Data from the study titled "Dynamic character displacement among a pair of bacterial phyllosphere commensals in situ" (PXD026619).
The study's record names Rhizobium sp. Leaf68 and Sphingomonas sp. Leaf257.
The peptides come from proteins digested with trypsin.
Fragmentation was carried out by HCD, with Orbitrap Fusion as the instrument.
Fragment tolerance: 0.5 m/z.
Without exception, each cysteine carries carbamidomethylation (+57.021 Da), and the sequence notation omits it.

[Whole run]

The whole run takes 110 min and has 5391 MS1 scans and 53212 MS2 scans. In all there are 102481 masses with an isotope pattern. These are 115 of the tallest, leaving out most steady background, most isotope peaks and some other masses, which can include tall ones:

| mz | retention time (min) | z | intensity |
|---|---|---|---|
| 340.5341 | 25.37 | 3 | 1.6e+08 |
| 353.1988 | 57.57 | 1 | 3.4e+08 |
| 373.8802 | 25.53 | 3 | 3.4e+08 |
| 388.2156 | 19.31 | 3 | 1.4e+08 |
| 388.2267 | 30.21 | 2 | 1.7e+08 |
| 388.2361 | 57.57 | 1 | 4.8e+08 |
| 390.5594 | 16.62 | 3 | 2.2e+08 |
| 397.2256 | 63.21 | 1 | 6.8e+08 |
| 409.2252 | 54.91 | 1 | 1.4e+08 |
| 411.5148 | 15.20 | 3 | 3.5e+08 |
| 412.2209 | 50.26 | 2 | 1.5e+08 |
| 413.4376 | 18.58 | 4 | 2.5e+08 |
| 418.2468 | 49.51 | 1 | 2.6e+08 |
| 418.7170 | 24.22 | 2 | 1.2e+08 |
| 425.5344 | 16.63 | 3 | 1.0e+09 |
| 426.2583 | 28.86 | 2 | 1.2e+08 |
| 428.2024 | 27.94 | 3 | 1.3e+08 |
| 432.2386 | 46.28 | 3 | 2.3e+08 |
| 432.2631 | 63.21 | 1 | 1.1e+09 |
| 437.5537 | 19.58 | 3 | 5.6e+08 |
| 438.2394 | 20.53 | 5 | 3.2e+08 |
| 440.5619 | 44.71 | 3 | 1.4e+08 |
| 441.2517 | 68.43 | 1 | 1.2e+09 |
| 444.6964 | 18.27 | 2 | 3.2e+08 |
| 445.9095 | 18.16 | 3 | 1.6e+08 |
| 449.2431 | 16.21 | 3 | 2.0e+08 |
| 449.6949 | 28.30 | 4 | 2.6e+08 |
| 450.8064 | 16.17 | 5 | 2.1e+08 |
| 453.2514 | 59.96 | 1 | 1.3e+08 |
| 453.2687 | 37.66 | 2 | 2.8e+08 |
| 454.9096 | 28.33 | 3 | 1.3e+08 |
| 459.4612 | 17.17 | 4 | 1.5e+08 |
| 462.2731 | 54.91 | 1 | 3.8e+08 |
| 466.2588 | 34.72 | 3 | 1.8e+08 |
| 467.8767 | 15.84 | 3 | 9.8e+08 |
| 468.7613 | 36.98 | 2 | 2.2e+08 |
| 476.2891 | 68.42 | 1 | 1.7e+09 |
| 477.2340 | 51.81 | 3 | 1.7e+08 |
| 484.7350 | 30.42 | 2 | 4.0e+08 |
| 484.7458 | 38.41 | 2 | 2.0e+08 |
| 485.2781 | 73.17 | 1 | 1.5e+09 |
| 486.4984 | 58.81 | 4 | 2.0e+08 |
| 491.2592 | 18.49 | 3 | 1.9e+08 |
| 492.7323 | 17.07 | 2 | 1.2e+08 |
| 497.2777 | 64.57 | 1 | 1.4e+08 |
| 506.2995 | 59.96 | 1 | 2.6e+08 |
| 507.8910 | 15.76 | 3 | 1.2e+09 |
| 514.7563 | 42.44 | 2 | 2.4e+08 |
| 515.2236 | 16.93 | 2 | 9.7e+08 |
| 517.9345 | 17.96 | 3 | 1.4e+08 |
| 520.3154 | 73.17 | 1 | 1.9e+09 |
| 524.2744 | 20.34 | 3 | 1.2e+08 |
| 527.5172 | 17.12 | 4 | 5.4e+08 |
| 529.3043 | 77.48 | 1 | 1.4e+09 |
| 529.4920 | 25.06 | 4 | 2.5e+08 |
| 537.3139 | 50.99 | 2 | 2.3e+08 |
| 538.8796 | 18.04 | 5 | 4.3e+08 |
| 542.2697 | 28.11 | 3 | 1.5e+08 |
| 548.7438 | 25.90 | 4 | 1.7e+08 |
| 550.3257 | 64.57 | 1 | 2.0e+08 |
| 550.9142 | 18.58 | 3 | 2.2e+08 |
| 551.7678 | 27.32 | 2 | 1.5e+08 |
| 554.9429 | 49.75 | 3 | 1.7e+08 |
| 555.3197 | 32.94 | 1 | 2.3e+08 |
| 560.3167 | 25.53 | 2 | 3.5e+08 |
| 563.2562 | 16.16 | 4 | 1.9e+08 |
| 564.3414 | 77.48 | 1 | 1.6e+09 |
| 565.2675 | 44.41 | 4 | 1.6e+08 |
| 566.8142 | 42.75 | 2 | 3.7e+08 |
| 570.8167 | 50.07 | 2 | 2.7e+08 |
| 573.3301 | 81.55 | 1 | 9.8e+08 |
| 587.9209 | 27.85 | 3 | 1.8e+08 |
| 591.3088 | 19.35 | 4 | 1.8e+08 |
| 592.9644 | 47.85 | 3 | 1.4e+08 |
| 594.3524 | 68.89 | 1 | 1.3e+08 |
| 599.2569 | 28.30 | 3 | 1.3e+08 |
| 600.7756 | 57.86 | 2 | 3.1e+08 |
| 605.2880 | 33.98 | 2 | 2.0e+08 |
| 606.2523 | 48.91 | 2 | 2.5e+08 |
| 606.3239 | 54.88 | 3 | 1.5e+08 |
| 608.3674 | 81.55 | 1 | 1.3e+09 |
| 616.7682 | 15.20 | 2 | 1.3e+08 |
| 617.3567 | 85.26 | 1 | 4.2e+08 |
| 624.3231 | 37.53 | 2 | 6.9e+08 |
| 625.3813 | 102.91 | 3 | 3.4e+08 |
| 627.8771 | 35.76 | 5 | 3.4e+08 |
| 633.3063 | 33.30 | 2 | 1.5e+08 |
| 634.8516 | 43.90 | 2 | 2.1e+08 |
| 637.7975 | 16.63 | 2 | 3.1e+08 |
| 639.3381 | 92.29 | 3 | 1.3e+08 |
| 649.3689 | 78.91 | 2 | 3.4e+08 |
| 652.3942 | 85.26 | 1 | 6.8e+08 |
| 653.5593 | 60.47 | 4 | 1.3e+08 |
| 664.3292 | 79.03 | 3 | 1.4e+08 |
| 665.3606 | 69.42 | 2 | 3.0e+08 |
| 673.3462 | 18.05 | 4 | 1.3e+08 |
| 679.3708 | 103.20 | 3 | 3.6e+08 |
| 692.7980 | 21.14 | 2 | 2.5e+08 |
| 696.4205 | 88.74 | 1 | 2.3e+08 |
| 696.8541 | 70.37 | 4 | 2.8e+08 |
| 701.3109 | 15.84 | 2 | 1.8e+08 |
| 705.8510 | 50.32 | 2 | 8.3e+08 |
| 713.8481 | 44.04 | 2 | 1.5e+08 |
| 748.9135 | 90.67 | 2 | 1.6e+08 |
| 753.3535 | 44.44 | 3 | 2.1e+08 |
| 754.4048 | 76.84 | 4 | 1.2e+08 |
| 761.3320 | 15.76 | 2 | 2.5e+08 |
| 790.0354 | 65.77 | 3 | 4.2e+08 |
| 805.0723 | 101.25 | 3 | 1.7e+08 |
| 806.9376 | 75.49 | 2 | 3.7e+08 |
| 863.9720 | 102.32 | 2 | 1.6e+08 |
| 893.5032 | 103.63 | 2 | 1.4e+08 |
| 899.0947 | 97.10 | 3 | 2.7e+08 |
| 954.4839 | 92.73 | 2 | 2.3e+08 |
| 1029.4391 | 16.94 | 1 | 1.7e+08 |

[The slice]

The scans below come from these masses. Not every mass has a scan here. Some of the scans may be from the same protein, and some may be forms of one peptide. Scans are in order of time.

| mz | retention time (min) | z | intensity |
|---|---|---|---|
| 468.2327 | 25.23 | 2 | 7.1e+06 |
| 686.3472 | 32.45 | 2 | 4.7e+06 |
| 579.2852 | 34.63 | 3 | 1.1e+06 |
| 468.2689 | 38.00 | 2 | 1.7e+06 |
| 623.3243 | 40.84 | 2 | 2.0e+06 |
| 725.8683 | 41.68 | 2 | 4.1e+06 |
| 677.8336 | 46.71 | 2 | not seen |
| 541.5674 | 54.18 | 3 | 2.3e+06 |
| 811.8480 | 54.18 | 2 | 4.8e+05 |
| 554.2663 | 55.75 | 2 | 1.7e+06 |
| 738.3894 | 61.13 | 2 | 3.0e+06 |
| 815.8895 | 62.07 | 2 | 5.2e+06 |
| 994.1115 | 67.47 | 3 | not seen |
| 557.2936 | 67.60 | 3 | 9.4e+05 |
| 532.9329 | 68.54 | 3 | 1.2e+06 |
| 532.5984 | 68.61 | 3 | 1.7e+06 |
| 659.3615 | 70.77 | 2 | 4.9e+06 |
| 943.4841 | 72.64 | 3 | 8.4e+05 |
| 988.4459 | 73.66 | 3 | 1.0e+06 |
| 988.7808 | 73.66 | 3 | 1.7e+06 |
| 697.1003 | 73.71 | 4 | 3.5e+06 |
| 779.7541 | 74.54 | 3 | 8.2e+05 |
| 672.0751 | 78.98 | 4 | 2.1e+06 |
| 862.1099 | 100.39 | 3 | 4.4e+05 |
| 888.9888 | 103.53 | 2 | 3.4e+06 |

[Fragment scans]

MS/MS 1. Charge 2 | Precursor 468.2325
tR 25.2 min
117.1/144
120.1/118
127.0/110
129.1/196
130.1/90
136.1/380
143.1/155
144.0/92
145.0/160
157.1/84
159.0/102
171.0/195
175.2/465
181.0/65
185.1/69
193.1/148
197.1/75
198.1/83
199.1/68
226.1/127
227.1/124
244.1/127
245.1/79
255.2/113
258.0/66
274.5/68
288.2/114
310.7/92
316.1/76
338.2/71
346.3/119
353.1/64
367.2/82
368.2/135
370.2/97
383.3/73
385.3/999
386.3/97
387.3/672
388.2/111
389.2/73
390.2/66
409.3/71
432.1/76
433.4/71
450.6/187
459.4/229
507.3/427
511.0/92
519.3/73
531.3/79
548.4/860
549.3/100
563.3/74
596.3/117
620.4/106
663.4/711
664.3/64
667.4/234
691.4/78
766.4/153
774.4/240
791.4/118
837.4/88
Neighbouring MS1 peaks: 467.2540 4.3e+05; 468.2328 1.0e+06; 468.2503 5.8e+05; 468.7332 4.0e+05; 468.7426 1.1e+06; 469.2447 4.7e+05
Annotated peaks: y1 +R at 175.2 | y2 +L at 288.2 | y3 +P at 385.3 | y4 +Y at 548.4 | y5 +D at 663.4 | y6 +Q at 791.4 | b2 +GS at 145.0 | y1-18 at 157.1 | y3-18 at 367.2 | y3-17 at 368.2 | y4-17 at 531.3 | y6-17 at 774.4 | y6-18(2+) at 387.3 | b2-18 at 127.0 | b3-18 at 255.2 | b4-18 at 370.2 | a2 at 117.1 | p-18(2+) at 459.4 | immonium Y at 136.1 | y3+i at 386.3 | y4+i at 549.3 | y5+i at 664.3
Putative peptide: GSQDYPLR, 98%

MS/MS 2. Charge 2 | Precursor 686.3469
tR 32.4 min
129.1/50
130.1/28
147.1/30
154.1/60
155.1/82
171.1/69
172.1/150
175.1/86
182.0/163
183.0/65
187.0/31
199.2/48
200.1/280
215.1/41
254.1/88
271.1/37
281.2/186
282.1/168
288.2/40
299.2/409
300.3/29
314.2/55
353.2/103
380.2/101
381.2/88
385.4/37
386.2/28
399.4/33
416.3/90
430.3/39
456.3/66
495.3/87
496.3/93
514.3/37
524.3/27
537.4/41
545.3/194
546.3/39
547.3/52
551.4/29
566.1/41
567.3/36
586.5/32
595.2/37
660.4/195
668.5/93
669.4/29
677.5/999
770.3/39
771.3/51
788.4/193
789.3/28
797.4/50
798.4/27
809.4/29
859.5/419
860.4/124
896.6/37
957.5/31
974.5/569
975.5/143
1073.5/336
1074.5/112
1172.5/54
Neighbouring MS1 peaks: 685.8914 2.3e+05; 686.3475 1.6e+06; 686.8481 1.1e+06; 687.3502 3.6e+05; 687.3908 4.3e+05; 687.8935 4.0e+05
Annotated peaks: y1 +R at 175.1 | y2 +L at 288.2 | y3 +Q at 416.3 | y4 +E at 545.3 | y5 +D at 660.4 | y6 +Q at 788.4 | y7 +A at 859.5 | y7(2+) at 430.3 | y8 +D at 974.5 | y9 +V at 1073.5 | y9(2+) at 537.4 | y10 +V at 1172.5 | b2 +QA at 200.1 | b3 +V at 299.2 | y8-17 at 957.5 | b2-18 at 182.0 | b3-18 at 281.2 | b4-18 at 380.2 | b5-18 at 495.3 | b5-17 at 496.3 | b8-18 at 809.4 | a2 at 172.1 | p-18(2+) at 677.5 | y4+i at 546.3 | y6+i at 789.3 | y7+i at 860.4 | y8+i at 975.5 | y9+i at 1074.5
Putative peptide: QAVVDAQDEQLR, 99%

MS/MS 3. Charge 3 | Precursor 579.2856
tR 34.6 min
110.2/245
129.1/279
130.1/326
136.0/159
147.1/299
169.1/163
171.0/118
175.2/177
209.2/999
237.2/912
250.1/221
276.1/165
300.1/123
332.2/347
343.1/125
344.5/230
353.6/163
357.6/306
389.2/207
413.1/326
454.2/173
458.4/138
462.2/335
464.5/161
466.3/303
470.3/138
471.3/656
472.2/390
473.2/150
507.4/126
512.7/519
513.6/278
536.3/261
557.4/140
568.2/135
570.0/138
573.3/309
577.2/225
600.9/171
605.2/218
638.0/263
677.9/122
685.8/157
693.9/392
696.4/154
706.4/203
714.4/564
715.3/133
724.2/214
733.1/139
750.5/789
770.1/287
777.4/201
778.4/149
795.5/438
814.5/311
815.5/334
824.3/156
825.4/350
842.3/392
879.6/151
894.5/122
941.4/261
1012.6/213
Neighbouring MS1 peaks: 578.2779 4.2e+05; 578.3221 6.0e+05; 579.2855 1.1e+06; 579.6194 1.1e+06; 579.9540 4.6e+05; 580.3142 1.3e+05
Annotated peaks: y1 +K at 147.1 | y2 +E at 276.1 | y3 +W at 462.2 | y4 +D at 577.2 | y5 +H at 714.4 | y6 +Q at 842.3 | y7 +V at 941.4 | y7(2+) at 471.3 | y8 +A at 1012.6 | y9(2+) +T at 557.4 | y10(2+) +S at 600.9 | y12(2+) +GE at 693.9 | y13(2+) +L at 750.5 | b2 +HV at 237.2 | b5 +LGE at 536.3 | b7 +ST at 724.2 | b9 +AV at 894.5 | b12(2+) +QHD at 638.0 | y1-18 at 129.1 | y1-17 at 130.1 | y5-18 at 696.4 | y6-17 at 825.4 | b3-18 at 332.2 | b7-18 at 706.4 | b8-18 at 777.4 | a2 at 209.2 | b8-18(2+) or b4-18 at 389.2 | b8 or b14(2+) at 795.5 | p-18(3+) at 573.3 | y5+i at 715.3
Putative peptide: HVLGESTAVQHDWEK, 99%

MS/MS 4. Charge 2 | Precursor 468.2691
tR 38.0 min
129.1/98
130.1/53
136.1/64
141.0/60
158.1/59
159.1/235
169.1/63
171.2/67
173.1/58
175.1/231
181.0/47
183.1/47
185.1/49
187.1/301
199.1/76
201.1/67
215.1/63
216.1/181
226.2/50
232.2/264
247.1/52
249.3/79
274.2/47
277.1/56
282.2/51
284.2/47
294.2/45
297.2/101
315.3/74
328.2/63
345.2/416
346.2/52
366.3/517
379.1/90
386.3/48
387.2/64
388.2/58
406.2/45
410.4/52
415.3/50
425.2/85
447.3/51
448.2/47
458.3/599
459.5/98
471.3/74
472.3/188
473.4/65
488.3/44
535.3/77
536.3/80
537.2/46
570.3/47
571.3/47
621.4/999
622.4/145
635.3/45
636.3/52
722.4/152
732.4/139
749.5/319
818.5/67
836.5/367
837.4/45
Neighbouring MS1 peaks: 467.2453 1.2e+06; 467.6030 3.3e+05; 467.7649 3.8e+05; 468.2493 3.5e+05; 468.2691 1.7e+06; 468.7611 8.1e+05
Annotated peaks: y1 +R at 175.1 | y2 +G at 232.2 | y3 +I at 345.2 | y4 +I at 458.3 | y5 +Y at 621.4 | y6 +Q at 749.5 | y7 +S at 836.5 | b2 +VS at 187.1 | b3 +Q at 315.3 | y1-17 at 158.1 | y2-17 at 215.1 | y6-17 at 732.4 | y7-18 at 818.5 | b2-18 at 169.1 | b3-18 at 297.2 | a2 at 159.1 | immonium Y at 136.1 | y5+i at 622.4 | y7+i at 837.4
Putative peptide: VSQYIIGR, 99%

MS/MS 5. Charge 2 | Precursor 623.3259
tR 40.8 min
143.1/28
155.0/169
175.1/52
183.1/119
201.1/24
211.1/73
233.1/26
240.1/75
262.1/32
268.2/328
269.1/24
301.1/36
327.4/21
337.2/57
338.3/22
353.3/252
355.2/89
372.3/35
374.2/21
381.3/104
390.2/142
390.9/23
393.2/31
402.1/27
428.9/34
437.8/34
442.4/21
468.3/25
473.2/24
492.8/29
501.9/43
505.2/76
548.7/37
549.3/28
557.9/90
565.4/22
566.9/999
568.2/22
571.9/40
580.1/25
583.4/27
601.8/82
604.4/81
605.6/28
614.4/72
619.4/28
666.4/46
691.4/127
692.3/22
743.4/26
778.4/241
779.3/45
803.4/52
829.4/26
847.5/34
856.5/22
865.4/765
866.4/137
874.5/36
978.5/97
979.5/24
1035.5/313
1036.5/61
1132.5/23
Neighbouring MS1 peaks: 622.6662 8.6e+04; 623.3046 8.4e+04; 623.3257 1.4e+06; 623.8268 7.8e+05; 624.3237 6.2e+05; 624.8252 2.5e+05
Annotated peaks: y1 +R at 175.1 | y2 +S at 262.1 | y3 +Q at 390.2 | y4 +D at 505.2 | y5 +V at 604.4 | y6 +S at 691.4 | y7 +S at 778.4 | y8 +S at 865.4 | y9 +I at 978.5 | y10 +G at 1035.5 | y11 +P at 1132.5 | y11(2+) at 566.9 | b2 +LP at 211.1 | b3 +G at 268.2 | b4 +I at 381.3 | b5 +S at 468.3 | b9 at 856.5 | y3-18 at 372.3 | y8-18 at 847.5 | y11-18(2+) at 557.9 | a2 at 183.1 | a3 at 240.1 | a4 at 353.3 | y5+i at 605.6 | y6+i at 692.3 | y7+i at 779.3 | y8+i at 866.4 | y9+i at 979.5 | y10+i at 1036.5
Putative peptide: LPGISSSVDQSR, 99%

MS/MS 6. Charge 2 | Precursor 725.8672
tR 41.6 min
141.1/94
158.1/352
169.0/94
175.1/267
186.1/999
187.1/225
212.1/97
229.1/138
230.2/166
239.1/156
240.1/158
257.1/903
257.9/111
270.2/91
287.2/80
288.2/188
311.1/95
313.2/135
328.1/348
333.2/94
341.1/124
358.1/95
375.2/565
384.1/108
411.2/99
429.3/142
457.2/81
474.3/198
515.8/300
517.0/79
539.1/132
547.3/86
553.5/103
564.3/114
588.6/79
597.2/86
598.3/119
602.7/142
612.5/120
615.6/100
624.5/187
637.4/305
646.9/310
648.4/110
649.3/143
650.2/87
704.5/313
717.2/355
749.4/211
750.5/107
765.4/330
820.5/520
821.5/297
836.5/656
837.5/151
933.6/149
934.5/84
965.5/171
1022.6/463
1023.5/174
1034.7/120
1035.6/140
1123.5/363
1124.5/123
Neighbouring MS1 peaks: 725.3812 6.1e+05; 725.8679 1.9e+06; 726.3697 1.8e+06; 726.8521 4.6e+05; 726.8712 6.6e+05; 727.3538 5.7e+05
Annotated peaks: y1 +R at 175.1 | y2 +I at 288.2 | y3 +S at 375.2 | y4 +V at 474.3 | y5 +Y at 637.4 | y6 +Q at 765.4 | y7 +A at 836.5 | y8 +E at 965.5 | y9 +G at 1022.6 | y10 +T at 1123.5 | b2 +NA at 186.1 | b3 +A at 257.1 | b4 +A at 328.1 | b5 +T at 429.3 | y2-18 at 270.2 | y11-18(2+) at 588.6 | b2-17 at 169.0 | b3-18 at 239.1 | b3-17 at 240.1 | b4-17 at 311.1 | b5-18 at 411.2 | a2 at 158.1 | a3 at 229.1 | p-18(2+) at 717.2 | y7+i at 837.5 | y9+i at 1023.5 | y10+i at 1124.5
Putative peptide: NAAATGEAQYVSIR, 99%

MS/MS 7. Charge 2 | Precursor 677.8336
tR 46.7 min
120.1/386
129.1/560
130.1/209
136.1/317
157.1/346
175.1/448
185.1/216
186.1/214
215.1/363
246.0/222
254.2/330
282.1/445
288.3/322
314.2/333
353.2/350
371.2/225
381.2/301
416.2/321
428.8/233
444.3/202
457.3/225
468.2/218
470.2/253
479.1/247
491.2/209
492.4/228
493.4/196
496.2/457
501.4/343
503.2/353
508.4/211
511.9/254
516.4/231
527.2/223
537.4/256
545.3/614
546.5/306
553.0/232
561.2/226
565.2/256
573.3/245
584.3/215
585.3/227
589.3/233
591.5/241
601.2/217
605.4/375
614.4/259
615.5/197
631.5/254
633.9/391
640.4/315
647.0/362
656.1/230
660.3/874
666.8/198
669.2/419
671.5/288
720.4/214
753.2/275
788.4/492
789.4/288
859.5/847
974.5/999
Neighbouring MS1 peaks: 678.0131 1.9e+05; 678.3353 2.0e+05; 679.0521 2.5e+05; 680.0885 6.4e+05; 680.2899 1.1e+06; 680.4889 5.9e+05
Against scan 2, this peptide measures about 17.03 Da lighter. The peaks in common include scan 2's y2, y3, y4, y5, y6, y7, y8 and y9(2+). Shifted by that mass: scan 2's b3 to 282.1.
Annotated peaks: y1 +R at 175.1 | y2 +L at 288.3 | y3 +Q at 416.2 | y4 +E at 545.3 | y5 +D at 660.3 | y6 +Q at 788.4 | y7 +A at 859.5 | y8 +D at 974.5 | y9(2+) +V at 537.4 | b3 +[Gln->pyro-Glu]-QAV at 282.1 | b4 +V at 381.2 | b5 +D at 496.2 | y1-18 at 157.1 | b5-17 at 479.1 | a3 at 254.2 | a4 at 353.2 | a5 at 468.2 | p-18(2+) at 669.2 | y6+i at 789.4
Putative peptide: [Gln->pyro-Glu]-QAVVDAQDEQLR, 99%

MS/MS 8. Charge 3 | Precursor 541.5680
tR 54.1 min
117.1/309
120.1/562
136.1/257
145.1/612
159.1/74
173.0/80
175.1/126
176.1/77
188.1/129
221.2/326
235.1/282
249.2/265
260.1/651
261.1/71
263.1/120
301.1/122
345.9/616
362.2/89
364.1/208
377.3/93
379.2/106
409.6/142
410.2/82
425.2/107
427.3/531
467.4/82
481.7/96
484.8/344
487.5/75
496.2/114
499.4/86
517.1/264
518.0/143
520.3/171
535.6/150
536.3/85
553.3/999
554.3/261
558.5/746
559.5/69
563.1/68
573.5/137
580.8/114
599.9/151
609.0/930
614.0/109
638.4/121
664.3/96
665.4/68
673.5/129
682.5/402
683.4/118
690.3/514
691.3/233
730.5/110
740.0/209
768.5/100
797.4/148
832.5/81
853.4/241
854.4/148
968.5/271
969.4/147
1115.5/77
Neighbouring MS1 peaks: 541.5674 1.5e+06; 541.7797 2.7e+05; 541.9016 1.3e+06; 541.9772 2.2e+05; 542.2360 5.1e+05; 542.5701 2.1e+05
Annotated peaks: y1 +R at 175.1 | y3 +YS at 425.2 | y4 +A at 496.2 | y5 +G at 553.3 | y6 +H at 690.3 | y6(2+) at 345.9 | y7 +Y at 853.4 | y7(2+) at 427.3 | y8 +D at 968.5 | y8(2+) at 484.8 | y9 +F at 1115.5 | y9(2+) at 558.5 | y10(2+) +T at 609.0 | y11(2+) +F at 682.5 | y12(2+) +D at 740.0 | y13(2+) +G at 768.5 | b2 +SG at 145.1 | b3 +D at 260.1 | b8(2+) at 467.4 | a2 at 117.1 | a4 at 379.2 | b11(2+) or y10-18(2+) at 599.9 | immonium F at 120.1 | immonium Y at 136.1 | y5+i at 554.3 | y6+i at 691.3 | y7+i at 854.4 | y8+i at 969.4
Putative peptide: SGDFTFDYHGAYSR, 99%

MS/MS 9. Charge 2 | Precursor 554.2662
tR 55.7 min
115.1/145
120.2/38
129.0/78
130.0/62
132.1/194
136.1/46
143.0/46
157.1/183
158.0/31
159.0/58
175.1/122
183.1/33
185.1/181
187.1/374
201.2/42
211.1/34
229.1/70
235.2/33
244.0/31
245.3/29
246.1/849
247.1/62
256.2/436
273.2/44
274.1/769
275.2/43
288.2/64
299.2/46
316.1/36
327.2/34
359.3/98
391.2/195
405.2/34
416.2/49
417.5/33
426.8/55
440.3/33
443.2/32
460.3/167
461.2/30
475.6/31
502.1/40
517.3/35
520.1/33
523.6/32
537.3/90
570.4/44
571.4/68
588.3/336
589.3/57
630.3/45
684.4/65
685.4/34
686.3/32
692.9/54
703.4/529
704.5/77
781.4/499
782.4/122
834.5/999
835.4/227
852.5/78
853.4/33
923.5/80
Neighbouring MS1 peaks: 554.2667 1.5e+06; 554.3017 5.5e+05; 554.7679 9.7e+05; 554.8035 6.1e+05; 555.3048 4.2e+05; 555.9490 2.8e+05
Annotated peaks: y1 +R at 175.1 | y2 +L at 288.2 | y3 +A at 359.3 | y4 +T at 460.3 | y5 +Q at 588.3 | y6 +D at 703.4 | y7 +M at 834.5 | b2 +SW at 274.1 | b3 +M at 405.2 | b4 +D at 520.1 | y1-18 at 157.1 | y5-18 at 570.4 | y5-17 at 571.4 | b2-18 at 256.2 | b5-18 at 630.3 | a2 at 246.1 | y4+i at 461.2 | y5+i at 589.3 | y6+i at 704.5 | y7+i at 835.4
Putative peptide: SWMDQTALR, 99%

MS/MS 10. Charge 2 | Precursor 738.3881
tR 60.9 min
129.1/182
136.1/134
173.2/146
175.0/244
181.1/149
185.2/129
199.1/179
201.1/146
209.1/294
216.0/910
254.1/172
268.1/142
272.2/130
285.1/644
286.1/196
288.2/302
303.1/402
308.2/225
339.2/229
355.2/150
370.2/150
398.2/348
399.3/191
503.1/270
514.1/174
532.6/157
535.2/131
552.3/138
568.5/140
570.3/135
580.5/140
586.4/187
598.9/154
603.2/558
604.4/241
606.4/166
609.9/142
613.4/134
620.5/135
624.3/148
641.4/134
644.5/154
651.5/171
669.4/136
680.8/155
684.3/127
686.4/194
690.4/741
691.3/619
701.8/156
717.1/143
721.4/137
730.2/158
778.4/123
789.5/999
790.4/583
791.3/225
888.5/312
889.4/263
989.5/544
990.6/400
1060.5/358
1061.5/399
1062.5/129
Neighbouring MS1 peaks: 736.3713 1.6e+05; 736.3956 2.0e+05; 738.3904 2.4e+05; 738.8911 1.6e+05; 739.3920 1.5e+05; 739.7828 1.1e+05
Annotated peaks: y1 +R at 175.0 | y2 +L at 288.2 | y5 +GEE at 603.2 | y6 +S at 690.4 | y7 +V at 789.5 | y8 +V at 888.5 | y9 +T at 989.5 | y10 +A at 1060.5 | b2 +SQ at 216.0 | b3 +S at 303.1 | b2-17 at 199.1 | b3-18 at 285.1 | b4-18 at 398.2 | b6-18 at 570.3 | b7-18 at 669.4 | y5+i at 604.4 | y7+i at 790.4 | y9+i at 990.6
Putative peptide: SQSLATVVSGEELR, 99%

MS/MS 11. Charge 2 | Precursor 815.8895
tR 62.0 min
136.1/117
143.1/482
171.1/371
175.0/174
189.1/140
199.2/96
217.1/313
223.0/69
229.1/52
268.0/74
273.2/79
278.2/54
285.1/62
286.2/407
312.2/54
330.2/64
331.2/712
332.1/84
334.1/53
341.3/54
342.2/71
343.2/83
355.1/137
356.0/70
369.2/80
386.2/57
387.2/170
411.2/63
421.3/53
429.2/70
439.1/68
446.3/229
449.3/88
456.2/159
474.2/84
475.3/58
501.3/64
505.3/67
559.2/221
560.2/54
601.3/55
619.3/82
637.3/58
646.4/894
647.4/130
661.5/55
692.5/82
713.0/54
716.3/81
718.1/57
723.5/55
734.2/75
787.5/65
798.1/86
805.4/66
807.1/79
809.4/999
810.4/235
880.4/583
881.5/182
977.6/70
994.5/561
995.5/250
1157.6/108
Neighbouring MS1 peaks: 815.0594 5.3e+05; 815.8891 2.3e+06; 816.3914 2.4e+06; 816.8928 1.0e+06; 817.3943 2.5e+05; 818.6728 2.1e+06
Annotated peaks: y1 +R at 175.0 | y3 +GV at 331.2 | y4 +D at 446.3 | y5 +L at 559.2 | y6 +S at 646.4 | y7 +Y at 809.4 | y8 +A at 880.4 | y9 +N at 994.5 | y10 +Y at 1157.6 | y14(2+) at 787.5 | b2 +GL at 171.1 | b3 +D at 286.2 | b4 +T at 387.2 | b5 +S at 474.2 | b6 +Y at 637.3 | y4-17 at 429.2 | b3-18 at 268.0 | b4-18 at 369.2 | b5-18 at 456.2 | b6-18 at 619.3 | b7-17 at 734.2 | b8-17 at 805.4 | a2 at 143.1 | immonium Y at 136.1 | y5+i at 560.2 | y6+i at 647.4 | y7+i at 810.4 | y8+i at 881.5 | y9+i at 995.5
Putative peptide: GLDTSYNAYSLDGVR, 99%

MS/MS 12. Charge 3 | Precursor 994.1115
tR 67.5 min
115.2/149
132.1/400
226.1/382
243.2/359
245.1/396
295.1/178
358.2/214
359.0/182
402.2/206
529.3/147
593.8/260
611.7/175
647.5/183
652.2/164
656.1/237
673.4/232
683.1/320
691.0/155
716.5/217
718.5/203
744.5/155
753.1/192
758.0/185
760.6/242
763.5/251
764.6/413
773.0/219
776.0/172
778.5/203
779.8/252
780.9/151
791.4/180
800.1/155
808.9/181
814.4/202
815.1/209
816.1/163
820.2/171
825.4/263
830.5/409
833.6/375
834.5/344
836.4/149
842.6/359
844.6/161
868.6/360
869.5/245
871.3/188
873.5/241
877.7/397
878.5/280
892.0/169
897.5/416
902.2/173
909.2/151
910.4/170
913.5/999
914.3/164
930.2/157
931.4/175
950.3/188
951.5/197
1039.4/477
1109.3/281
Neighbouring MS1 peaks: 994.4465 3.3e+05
Annotated peaks: y4 at 402.2 | y8 at 897.5 | y9(2+) +C at 529.3 | y18(2+) at 951.5 | y21(2+) +AED at 1109.3 | y25(3+) at 913.5 | b2 +NQ at 243.2 | b6 at 763.5 | b2-17 at 226.1
Putative peptide: NQPM[Oxidation]LYAEDFSPNTVAGACPTCHGIGR at M+1, 75%

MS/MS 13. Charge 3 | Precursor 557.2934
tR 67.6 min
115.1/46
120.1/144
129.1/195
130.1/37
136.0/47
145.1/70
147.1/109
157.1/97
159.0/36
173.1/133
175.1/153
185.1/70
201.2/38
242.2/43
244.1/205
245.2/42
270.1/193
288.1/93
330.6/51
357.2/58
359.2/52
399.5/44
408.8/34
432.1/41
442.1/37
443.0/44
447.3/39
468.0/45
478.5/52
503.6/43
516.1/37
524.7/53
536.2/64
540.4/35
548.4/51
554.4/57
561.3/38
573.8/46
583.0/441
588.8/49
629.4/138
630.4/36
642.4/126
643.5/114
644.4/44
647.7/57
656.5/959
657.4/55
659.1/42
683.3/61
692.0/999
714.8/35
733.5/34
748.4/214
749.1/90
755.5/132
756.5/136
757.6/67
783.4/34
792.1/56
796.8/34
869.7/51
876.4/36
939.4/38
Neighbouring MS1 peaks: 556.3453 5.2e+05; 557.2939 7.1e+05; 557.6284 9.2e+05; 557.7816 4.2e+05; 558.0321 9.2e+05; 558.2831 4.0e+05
Annotated peaks: y7(2+) at 447.3 | y9(2+) +TL at 554.4 | y10(2+) +G at 583.0 | y11(2+) +F at 656.5 | y12(2+) +A at 692.0 | y14(2+) +SL at 792.1 | b3 +SSL at 288.1 | b4 +A at 359.2 | y5-17 at 642.4 | b3-18 at 270.1 | a2 at 147.1 | b2-18 or y1-18 at 157.1 | y1 or b2 at 175.1 | y13(2+) or b14(2+) at 748.4 | immonium F at 120.1 | immonium Y at 136.0
Putative peptide: SSLAFGTLYAEAQRR, 99%

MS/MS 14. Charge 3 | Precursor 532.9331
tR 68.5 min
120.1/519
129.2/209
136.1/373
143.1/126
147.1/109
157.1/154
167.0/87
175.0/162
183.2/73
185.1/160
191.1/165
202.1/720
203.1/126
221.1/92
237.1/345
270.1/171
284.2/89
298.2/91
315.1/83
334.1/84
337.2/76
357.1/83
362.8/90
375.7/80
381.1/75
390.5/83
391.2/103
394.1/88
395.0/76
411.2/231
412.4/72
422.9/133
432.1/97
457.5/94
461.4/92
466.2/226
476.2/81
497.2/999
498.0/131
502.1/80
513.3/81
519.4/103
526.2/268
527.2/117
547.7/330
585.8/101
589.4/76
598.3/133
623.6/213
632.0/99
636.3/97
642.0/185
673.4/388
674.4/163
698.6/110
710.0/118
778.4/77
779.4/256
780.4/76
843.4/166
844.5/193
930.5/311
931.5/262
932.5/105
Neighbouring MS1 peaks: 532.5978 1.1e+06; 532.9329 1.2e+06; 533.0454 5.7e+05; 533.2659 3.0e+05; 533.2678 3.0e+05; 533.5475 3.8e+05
Annotated peaks: y1 +R at 175.0 | y3 +HV at 411.2 | y4 +D at 526.2 | y5 +F at 673.4 | y5(2+) at 337.2 | y7 +GL at 843.4 | y8 +S at 930.5 | y9(2+) +Y at 547.7 | y10(2+) +T at 598.3 | b2 +SN at 202.1 | b3 +L at 315.1 | y1-18 at 157.1 | b2-17 at 185.1 | b3-17 at 298.2 | immonium F at 120.1 | immonium Y at 136.1 | y3+i at 412.4 | y4+i at 527.2 | y5+i at 674.4
Putative peptide: SNLSTYSGLFDHVR at M+1, 99%

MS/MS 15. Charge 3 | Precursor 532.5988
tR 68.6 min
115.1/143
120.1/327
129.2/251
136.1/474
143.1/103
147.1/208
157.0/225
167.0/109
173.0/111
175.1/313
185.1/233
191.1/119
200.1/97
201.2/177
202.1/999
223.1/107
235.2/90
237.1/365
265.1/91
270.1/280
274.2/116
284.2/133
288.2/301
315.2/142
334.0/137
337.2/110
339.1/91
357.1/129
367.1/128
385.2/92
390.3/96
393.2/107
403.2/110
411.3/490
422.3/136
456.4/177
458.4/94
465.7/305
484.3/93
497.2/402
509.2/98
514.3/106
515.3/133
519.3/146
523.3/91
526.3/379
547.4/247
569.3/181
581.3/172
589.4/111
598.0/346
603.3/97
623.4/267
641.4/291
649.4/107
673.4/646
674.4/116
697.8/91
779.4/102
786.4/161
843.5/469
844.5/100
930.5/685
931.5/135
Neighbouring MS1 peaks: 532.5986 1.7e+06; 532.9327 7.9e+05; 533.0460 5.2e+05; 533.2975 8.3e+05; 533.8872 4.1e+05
Annotated peaks: y1 +R at 175.1 | y2 +V at 274.2 | y3 +H at 411.3 | y4 +D at 526.3 | y5 +F at 673.4 | y5(2+) at 337.2 | y6 +L at 786.4 | y7 +G at 843.5 | y7(2+) at 422.3 | y8 +S at 930.5 | y8(2+) at 465.7 | y9(2+) +Y at 547.4 | y10(2+) +T at 598.0 | y11(2+) +S at 641.4 | y12(2+) +L at 697.8 | b2 +SN at 202.1 | b3 +L at 315.2 | b2-17 at 185.1 | b4-17 at 385.2 | immonium F at 120.1 | immonium Y at 136.1 | y5+i at 674.4 | y7+i at 844.5 | y8+i at 931.5
Putative peptide: SNLSTYSGLFDHVR, 99%

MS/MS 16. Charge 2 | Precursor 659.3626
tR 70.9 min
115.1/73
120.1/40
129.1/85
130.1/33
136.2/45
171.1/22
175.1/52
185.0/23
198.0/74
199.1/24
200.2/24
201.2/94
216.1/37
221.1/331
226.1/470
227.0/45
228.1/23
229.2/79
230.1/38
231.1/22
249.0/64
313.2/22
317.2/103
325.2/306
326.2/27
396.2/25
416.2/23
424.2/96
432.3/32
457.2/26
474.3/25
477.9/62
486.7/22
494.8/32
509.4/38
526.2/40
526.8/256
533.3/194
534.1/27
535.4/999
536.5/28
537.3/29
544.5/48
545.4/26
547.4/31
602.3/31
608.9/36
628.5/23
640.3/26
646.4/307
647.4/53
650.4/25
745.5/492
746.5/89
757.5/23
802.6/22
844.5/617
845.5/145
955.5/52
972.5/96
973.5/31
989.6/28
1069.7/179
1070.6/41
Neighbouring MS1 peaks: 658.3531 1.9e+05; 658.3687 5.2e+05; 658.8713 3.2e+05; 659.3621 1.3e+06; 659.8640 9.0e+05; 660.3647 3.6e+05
Annotated peaks: y1 +R at 175.1 | y3 +AA at 317.2 | y4 +D at 432.3 | y5 +T at 533.3 | y6 +L at 646.4 | y7 +V at 745.5 | y8 +V at 844.5 | y9 +Q at 972.5 | y10 +P at 1069.7 | y10(2+) at 535.4 | y11(2+) +F at 608.9 | b4 at 474.3 | y2-17 at 229.2 | y9-17 at 955.5 | b4-17 at 457.2 | a2 at 221.1 | a7 at 757.5 | p-18(2+) at 650.4 | immonium F at 120.1 | y5+i at 534.1 | y6+i at 647.4 | y7+i at 746.5 | y8+i at 845.5 | y9+i at 973.5 | y10+i at 1070.6
Putative peptide: TFPQVVLTDAAR, 99%

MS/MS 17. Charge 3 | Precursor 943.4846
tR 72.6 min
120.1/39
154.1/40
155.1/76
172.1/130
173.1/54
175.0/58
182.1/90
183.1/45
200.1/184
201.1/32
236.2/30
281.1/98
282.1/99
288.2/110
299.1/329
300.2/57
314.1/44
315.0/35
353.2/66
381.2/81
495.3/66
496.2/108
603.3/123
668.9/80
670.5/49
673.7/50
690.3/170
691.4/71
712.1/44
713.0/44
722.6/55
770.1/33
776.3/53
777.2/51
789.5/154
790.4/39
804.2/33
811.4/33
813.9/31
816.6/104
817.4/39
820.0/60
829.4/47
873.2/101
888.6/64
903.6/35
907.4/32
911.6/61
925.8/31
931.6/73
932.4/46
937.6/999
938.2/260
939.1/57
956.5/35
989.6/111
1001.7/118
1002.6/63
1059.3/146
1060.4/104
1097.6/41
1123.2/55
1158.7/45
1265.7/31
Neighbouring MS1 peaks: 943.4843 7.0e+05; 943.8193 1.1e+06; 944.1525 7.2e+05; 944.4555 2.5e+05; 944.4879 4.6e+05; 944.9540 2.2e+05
Against scan 10, this peptide measures about 1352.67 Da heavier. Shared peaks include scan 10's y1, y2, y5, y6, y7, y8 and y9.
Annotated peaks: y1 +R at 175.0 | y2 +L at 288.2 | y5 +GEE at 603.3 | y6 +S at 690.3 | y7 +V at 789.5 | y8 +V at 888.6 | y9 +T at 989.6 | y15(2+) at 816.6 | y16(2+) +L at 873.2 | y18(2+) +EQ at 1001.7 | y19(2+) +D at 1059.3 | y20(2+) +Q at 1123.2 | y21(2+) +A at 1158.7 | y23(2+) +VD at 1265.7 | b2 +QA at 200.1 | b3 +V at 299.1 | b9 at 956.5 | b2-18 at 182.1 | b3-18 at 281.1 | b3-17 at 282.1 | b4-17 at 381.2 | b5-17 at 496.2 | a2 at 172.1 | y6+i at 691.4 | y7+i at 790.4
Putative peptide: QAVVDAQDEQLRSQSLATVVSGEELR, 99%

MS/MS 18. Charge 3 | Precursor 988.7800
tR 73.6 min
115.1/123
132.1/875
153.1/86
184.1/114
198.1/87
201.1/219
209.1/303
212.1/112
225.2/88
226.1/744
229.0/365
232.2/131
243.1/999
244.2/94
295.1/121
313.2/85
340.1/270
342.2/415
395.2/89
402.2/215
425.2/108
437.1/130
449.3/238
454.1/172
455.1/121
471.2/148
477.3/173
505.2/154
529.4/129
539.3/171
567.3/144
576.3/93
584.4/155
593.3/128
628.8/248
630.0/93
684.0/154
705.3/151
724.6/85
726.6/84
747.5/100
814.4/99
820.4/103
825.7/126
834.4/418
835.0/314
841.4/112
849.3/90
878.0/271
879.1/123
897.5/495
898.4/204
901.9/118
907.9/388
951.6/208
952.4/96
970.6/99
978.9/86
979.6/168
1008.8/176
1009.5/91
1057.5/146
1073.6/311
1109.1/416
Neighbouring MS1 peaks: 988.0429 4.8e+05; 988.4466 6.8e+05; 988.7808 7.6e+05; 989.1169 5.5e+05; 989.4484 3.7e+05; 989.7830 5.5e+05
Annotated peaks: y2 +GR at 232.2 | y4 +GI at 402.2 | y5 +H at 539.3 | y8 +PTC at 897.5 | y8(2+) at 449.3 | y9 +C at 1057.5 | y9(2+) at 529.4 | y11(2+) +GA at 593.3 | y16(2+) at 834.4 | y17(2+) +S at 878.0 | y18(2+) +F at 951.6 | y19(2+) +D at 1008.8 | y20(2+) +E at 1073.6 | y21(2+) +A at 1109.1 | y25(3+) at 907.9 | b2 +NQ at 243.1 | b3 +P at 340.1 | b4 +M at 471.2 | b5 +L at 584.4 | b6 +Y at 747.5 | b2-17 at 226.1 | y12(2+) or y18-18(3+) at 628.8 | y8+i at 898.4
Putative peptide: NQPMLYAEDFSPNTVAGACPTCHGIGR at M+1, 99%

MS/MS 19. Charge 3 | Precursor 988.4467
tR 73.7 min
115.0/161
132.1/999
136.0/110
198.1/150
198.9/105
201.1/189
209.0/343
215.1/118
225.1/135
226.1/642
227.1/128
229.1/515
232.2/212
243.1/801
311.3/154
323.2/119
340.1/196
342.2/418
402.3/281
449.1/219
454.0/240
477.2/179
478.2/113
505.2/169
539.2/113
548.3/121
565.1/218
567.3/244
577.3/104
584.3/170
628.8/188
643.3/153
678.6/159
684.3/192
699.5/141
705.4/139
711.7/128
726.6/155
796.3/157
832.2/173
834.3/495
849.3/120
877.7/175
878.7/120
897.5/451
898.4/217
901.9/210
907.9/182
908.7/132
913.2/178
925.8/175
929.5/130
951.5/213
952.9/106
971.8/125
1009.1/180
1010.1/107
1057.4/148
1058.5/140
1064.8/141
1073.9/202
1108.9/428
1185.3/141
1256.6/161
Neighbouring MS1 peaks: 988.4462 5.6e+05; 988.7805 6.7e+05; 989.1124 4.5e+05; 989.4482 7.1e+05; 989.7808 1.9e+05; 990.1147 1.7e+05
Annotated peaks: y2 +GR at 232.2 | y4 +GI at 402.3 | y6 +CH at 699.5 | y8 +PT at 897.5 | y9 +C at 1057.4 | y12 +AGA at 1256.6 | y13(2+) +V at 678.6 | y16(2+) +PNT at 834.3 | y18(2+) +FS at 951.5 | y19(2+) +D at 1009.1 | y21(2+) +AE at 1108.9 | b2 +NQ at 243.1 | b3 +P at 340.1 | b5 +ML at 584.3 | b2-18 at 225.1 | b2-17 at 226.1 | b3-17 at 323.2 | b5-17 at 567.3 | b8-18 at 929.5 | a2 or y2-17 at 215.1 | y12(2+) or y18-18(3+) at 628.8 | y8+i at 898.4
Putative peptide: NQPMLYAEDFSPNTVAGACPTCHGIGR, 99%

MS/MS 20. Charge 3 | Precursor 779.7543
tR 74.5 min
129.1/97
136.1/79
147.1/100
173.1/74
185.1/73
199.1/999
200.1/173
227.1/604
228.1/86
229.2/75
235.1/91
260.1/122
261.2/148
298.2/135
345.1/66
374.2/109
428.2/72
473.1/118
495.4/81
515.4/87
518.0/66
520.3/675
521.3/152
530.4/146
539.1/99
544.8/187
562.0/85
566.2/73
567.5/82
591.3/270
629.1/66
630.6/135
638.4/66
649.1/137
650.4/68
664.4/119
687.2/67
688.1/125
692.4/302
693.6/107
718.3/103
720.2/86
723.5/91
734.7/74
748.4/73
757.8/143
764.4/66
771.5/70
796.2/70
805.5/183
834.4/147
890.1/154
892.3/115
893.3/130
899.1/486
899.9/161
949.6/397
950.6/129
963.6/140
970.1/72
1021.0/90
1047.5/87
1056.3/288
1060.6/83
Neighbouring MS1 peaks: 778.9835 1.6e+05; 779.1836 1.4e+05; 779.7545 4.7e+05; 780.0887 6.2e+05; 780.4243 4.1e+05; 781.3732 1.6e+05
Annotated peaks: y1 +K at 147.1 | y2 +L at 260.1 | y4 +PY at 520.3 | y5 +A at 591.3 | y6 +T at 692.4 | y7 +L at 805.5 | y9 +GS at 949.6 | y16(3+) at 567.5 | y17(2+) +P at 899.1 | y20(2+) +SGV at 1021.0 | y21(2+) +A at 1056.3 | b2 +II at 227.1 | b3 +A at 298.2 | b7 at 638.4 | b10(2+) +HDV at 495.4 | b11 +A at 1060.6 | b15(2+) at 723.5 | y1-18 at 129.1 | y17-18(2+) at 890.1 | a2 at 199.1 | immonium Y at 136.1 | y4+i at 521.3 | y6+i at 693.6 | y9+i at 950.6
Putative peptide: IIASGVPHDVAEAQGSLTAPYLK, 99%

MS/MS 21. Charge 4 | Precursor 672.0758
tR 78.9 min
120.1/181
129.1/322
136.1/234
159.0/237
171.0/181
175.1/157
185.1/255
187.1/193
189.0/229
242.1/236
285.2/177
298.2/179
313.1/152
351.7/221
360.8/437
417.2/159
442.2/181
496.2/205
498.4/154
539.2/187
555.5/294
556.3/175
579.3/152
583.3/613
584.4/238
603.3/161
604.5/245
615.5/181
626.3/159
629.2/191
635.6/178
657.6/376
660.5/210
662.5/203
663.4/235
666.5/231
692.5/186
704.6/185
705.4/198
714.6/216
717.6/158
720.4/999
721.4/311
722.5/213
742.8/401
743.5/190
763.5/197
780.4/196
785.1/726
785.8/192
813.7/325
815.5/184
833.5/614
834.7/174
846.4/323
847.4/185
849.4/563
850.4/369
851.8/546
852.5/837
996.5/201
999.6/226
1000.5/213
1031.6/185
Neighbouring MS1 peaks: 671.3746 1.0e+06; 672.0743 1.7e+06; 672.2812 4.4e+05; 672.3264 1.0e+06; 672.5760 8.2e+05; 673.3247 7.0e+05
Annotated peaks: y1 +R at 175.1 | y4 +TYG at 496.2 | y5 +S at 583.3 | y6 +H at 720.4 | y6(2+) at 360.8 | y7 +L at 833.5 | y7(2+) at 417.2 | y8 +Y at 996.5 | y9(2+) +L at 555.5 | y11(2+) +TD at 663.4 | y14(2+) +GEG at 785.1 | y15(2+) +K at 849.4 | y17(2+) +DW at 999.6 | y18(3+) +L at 704.6 | y19(3+) +N at 742.8 | y21(3+) +TL at 813.7 | y23(3+) +GG at 851.8 | b2 +MG at 189.0 | y7-18 at 815.5 | b2-18 at 171.0 | b5-18 at 442.2 | immonium Y at 136.1 | immonium W at 159.0 | y5+i at 584.4 | y6+i at 721.4 | y7+i at 834.7
Putative peptide: MGGTLNLDWKGEGTDLYLHSTYGR at M+1, 99%

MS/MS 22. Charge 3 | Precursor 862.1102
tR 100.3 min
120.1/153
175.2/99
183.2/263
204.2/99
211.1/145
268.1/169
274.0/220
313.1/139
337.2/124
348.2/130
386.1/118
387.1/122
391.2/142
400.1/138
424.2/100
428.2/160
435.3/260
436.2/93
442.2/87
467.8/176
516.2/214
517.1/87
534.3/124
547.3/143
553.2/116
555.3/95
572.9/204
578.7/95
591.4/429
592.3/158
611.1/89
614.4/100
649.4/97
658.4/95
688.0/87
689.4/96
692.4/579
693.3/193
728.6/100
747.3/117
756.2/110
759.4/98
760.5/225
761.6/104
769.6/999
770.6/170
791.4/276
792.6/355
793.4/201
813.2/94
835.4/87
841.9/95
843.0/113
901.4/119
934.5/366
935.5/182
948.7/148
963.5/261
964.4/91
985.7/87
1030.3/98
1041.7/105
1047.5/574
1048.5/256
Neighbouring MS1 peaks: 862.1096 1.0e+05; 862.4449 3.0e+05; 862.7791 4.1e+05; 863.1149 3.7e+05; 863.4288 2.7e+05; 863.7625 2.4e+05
Annotated peaks: y2 +GK at 204.2 | y4 +GS at 348.2 | y5 +S at 435.3 | y6 +V at 534.3 | y7 +G at 591.4 | y8 +T at 692.4 | y9 +V at 791.4 | y11 +TA at 963.5 | y16(2+) at 769.6 | b6 at 649.4 | b9 +DVA at 934.5 | b9(2+) at 467.8 | b10 +L at 1047.5 | b11(2+) +P at 572.9 | b2-18 at 211.1 | immonium F at 120.1 | y5+i at 436.2 | y7+i at 592.3 | y8+i at 693.3 | b9+i at 935.5 | y11+i at 964.4 | b10+i at 1048.5
Putative peptide: NNLHGLDVALPIGCFTAVTGVSGSGK, 99%

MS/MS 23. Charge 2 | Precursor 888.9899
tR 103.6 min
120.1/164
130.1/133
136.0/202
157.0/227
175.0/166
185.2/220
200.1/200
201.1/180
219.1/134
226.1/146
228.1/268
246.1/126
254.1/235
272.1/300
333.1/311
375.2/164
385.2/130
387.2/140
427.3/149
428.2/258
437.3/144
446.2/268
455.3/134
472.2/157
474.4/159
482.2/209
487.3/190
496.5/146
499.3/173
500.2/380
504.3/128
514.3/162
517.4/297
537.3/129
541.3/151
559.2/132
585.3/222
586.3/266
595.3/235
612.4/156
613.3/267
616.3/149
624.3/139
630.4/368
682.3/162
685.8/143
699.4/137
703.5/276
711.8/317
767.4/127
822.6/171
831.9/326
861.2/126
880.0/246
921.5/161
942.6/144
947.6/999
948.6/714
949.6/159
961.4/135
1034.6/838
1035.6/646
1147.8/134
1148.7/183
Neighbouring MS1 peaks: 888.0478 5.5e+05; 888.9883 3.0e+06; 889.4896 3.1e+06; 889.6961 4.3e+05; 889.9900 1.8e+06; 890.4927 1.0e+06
Annotated peaks: y3 +TVR at 375.2 | y5 +LQ at 616.3 | y6 +S at 703.5 | y8 +PF at 947.6 | y8(2+) at 474.4 | y9 +S at 1034.6 | y10 +L at 1147.8 | b2 +AI at 185.2 | b3 +S at 272.1 | b5 +MN at 517.4 | b6 +L at 630.4 | b4-18 at 385.2 | b5-18 at 499.3 | b5-17 at 500.2 | b6-18 at 612.4 | b6-17 at 613.3 | p-18(2+) at 880.0 | immonium F at 120.1 | y8+i at 948.6 | y9+i at 1035.6
Putative peptide: AISMNLLSPFSLQTVR, 99%

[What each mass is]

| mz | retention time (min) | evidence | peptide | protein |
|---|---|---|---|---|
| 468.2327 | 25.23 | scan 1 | GSQDYPLR | TonB-dependent receptor (A0ABU5LMK8) |
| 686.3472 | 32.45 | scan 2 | QAVVDAQDEQLR | TonB-dependent receptor (A0ABU5LMK8) |
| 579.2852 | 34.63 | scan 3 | HVLGESTAVQHDWEK | TonB-dependent receptor (A0ABU5LMK8) |
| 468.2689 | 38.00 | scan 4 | VSQYIIGR | UvrABC system protein A (A0A7Y7QYJ3) |
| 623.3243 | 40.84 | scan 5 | LPGISSSVDQSR | TonB-dependent receptor (A0ABU5LMK8) |
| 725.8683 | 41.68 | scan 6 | NAAATGEAQYVSIR | TonB-dependent receptor (A0ABU5LMK8) |
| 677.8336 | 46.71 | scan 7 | [Gln->pyro-Glu]-QAVVDAQDEQLR | TonB-dependent receptor (A0ABU5LMK8) |
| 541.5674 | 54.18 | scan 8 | SGDFTFDYHGAYSR | TonB-dependent receptor (A0ABU5LMK8) |
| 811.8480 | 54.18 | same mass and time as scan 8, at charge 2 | SGDFTFDYHGAYSR | TonB-dependent receptor (A0ABU5LMK8) |
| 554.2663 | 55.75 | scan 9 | SWMDQTALR | TonB-dependent receptor (A0ABU5LMK8) |
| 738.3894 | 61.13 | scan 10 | SQSLATVVSGEELR | TonB-dependent receptor (A0ABU5LMK8) |
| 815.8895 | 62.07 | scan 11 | GLDTSYNAYSLDGVR | TonB-dependent receptor (A0ABU5LMK8) |
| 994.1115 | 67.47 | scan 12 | NQPM[Oxidation]LYAEDFSPNTVAGACPTCHGIGR at M+1 (uncertain) | UvrABC system protein A (A0A7Y7QYJ3), if the peptide is right |
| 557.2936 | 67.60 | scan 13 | SSLAFGTLYAEAQRR | UvrABC system protein A (A0A7Y7QYJ3) |
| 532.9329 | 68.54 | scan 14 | SNLSTYSGLFDHVR at M+1 | UvrABC system protein A (A0A7Y7QYJ3) |
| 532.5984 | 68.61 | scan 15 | SNLSTYSGLFDHVR | UvrABC system protein A (A0A7Y7QYJ3) |
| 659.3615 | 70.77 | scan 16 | TFPQVVLTDAAR | TonB-dependent receptor (A0ABU5LMK8) |
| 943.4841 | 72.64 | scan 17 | QAVVDAQDEQLRSQSLATVVSGEELR | TonB-dependent receptor (A0ABU5LMK8) |
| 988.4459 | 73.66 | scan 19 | NQPMLYAEDFSPNTVAGACPTCHGIGR | UvrABC system protein A (A0A7Y7QYJ3) |
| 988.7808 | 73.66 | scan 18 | NQPMLYAEDFSPNTVAGACPTCHGIGR at M+1 | UvrABC system protein A (A0A7Y7QYJ3) |
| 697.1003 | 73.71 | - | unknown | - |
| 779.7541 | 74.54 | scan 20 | IIASGVPHDVAEAQGSLTAPYLK | UvrABC system protein A (A0A7Y7QYJ3) |
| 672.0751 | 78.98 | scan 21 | MGGTLNLDWKGEGTDLYLHSTYGR at M+1 | TonB-dependent receptor (A0ABU5LMK8) |
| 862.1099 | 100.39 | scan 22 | NNLHGLDVALPIGCFTAVTGVSGSGK | UvrABC system protein A (A0A7Y7QYJ3) |
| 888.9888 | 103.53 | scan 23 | AISMNLLSPFSLQTVR | TonB-dependent receptor (A0ABU5LMK8) |

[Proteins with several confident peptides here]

- Scans 1, 2, 3, 5, 6, 7, 8, 9, 10, 11, 16, 17, 21 and 23: 13 peptides of TonB-dependent receptor (N4G62_03900, A0ABU5LMK8, Sphingomonas sanguinis). These scans cover residues 58-83, 97-137, 147-162, 242-256, 289-312, 317-325, 380-401 and 433-444 of its 931 residues.
- Scans 4, 13, 14, 15, 18, 19, 20 and 22: 6 peptides of UvrABC system protein A (HLV41_18935, A0A7Y7QYJ3, Sphingomonas sanguinis). These scans cover residues 56-70, 139-165, 284-291, 552-577, 643-656 and 859-881 of its 884 residues. Scan 12 may belong here too.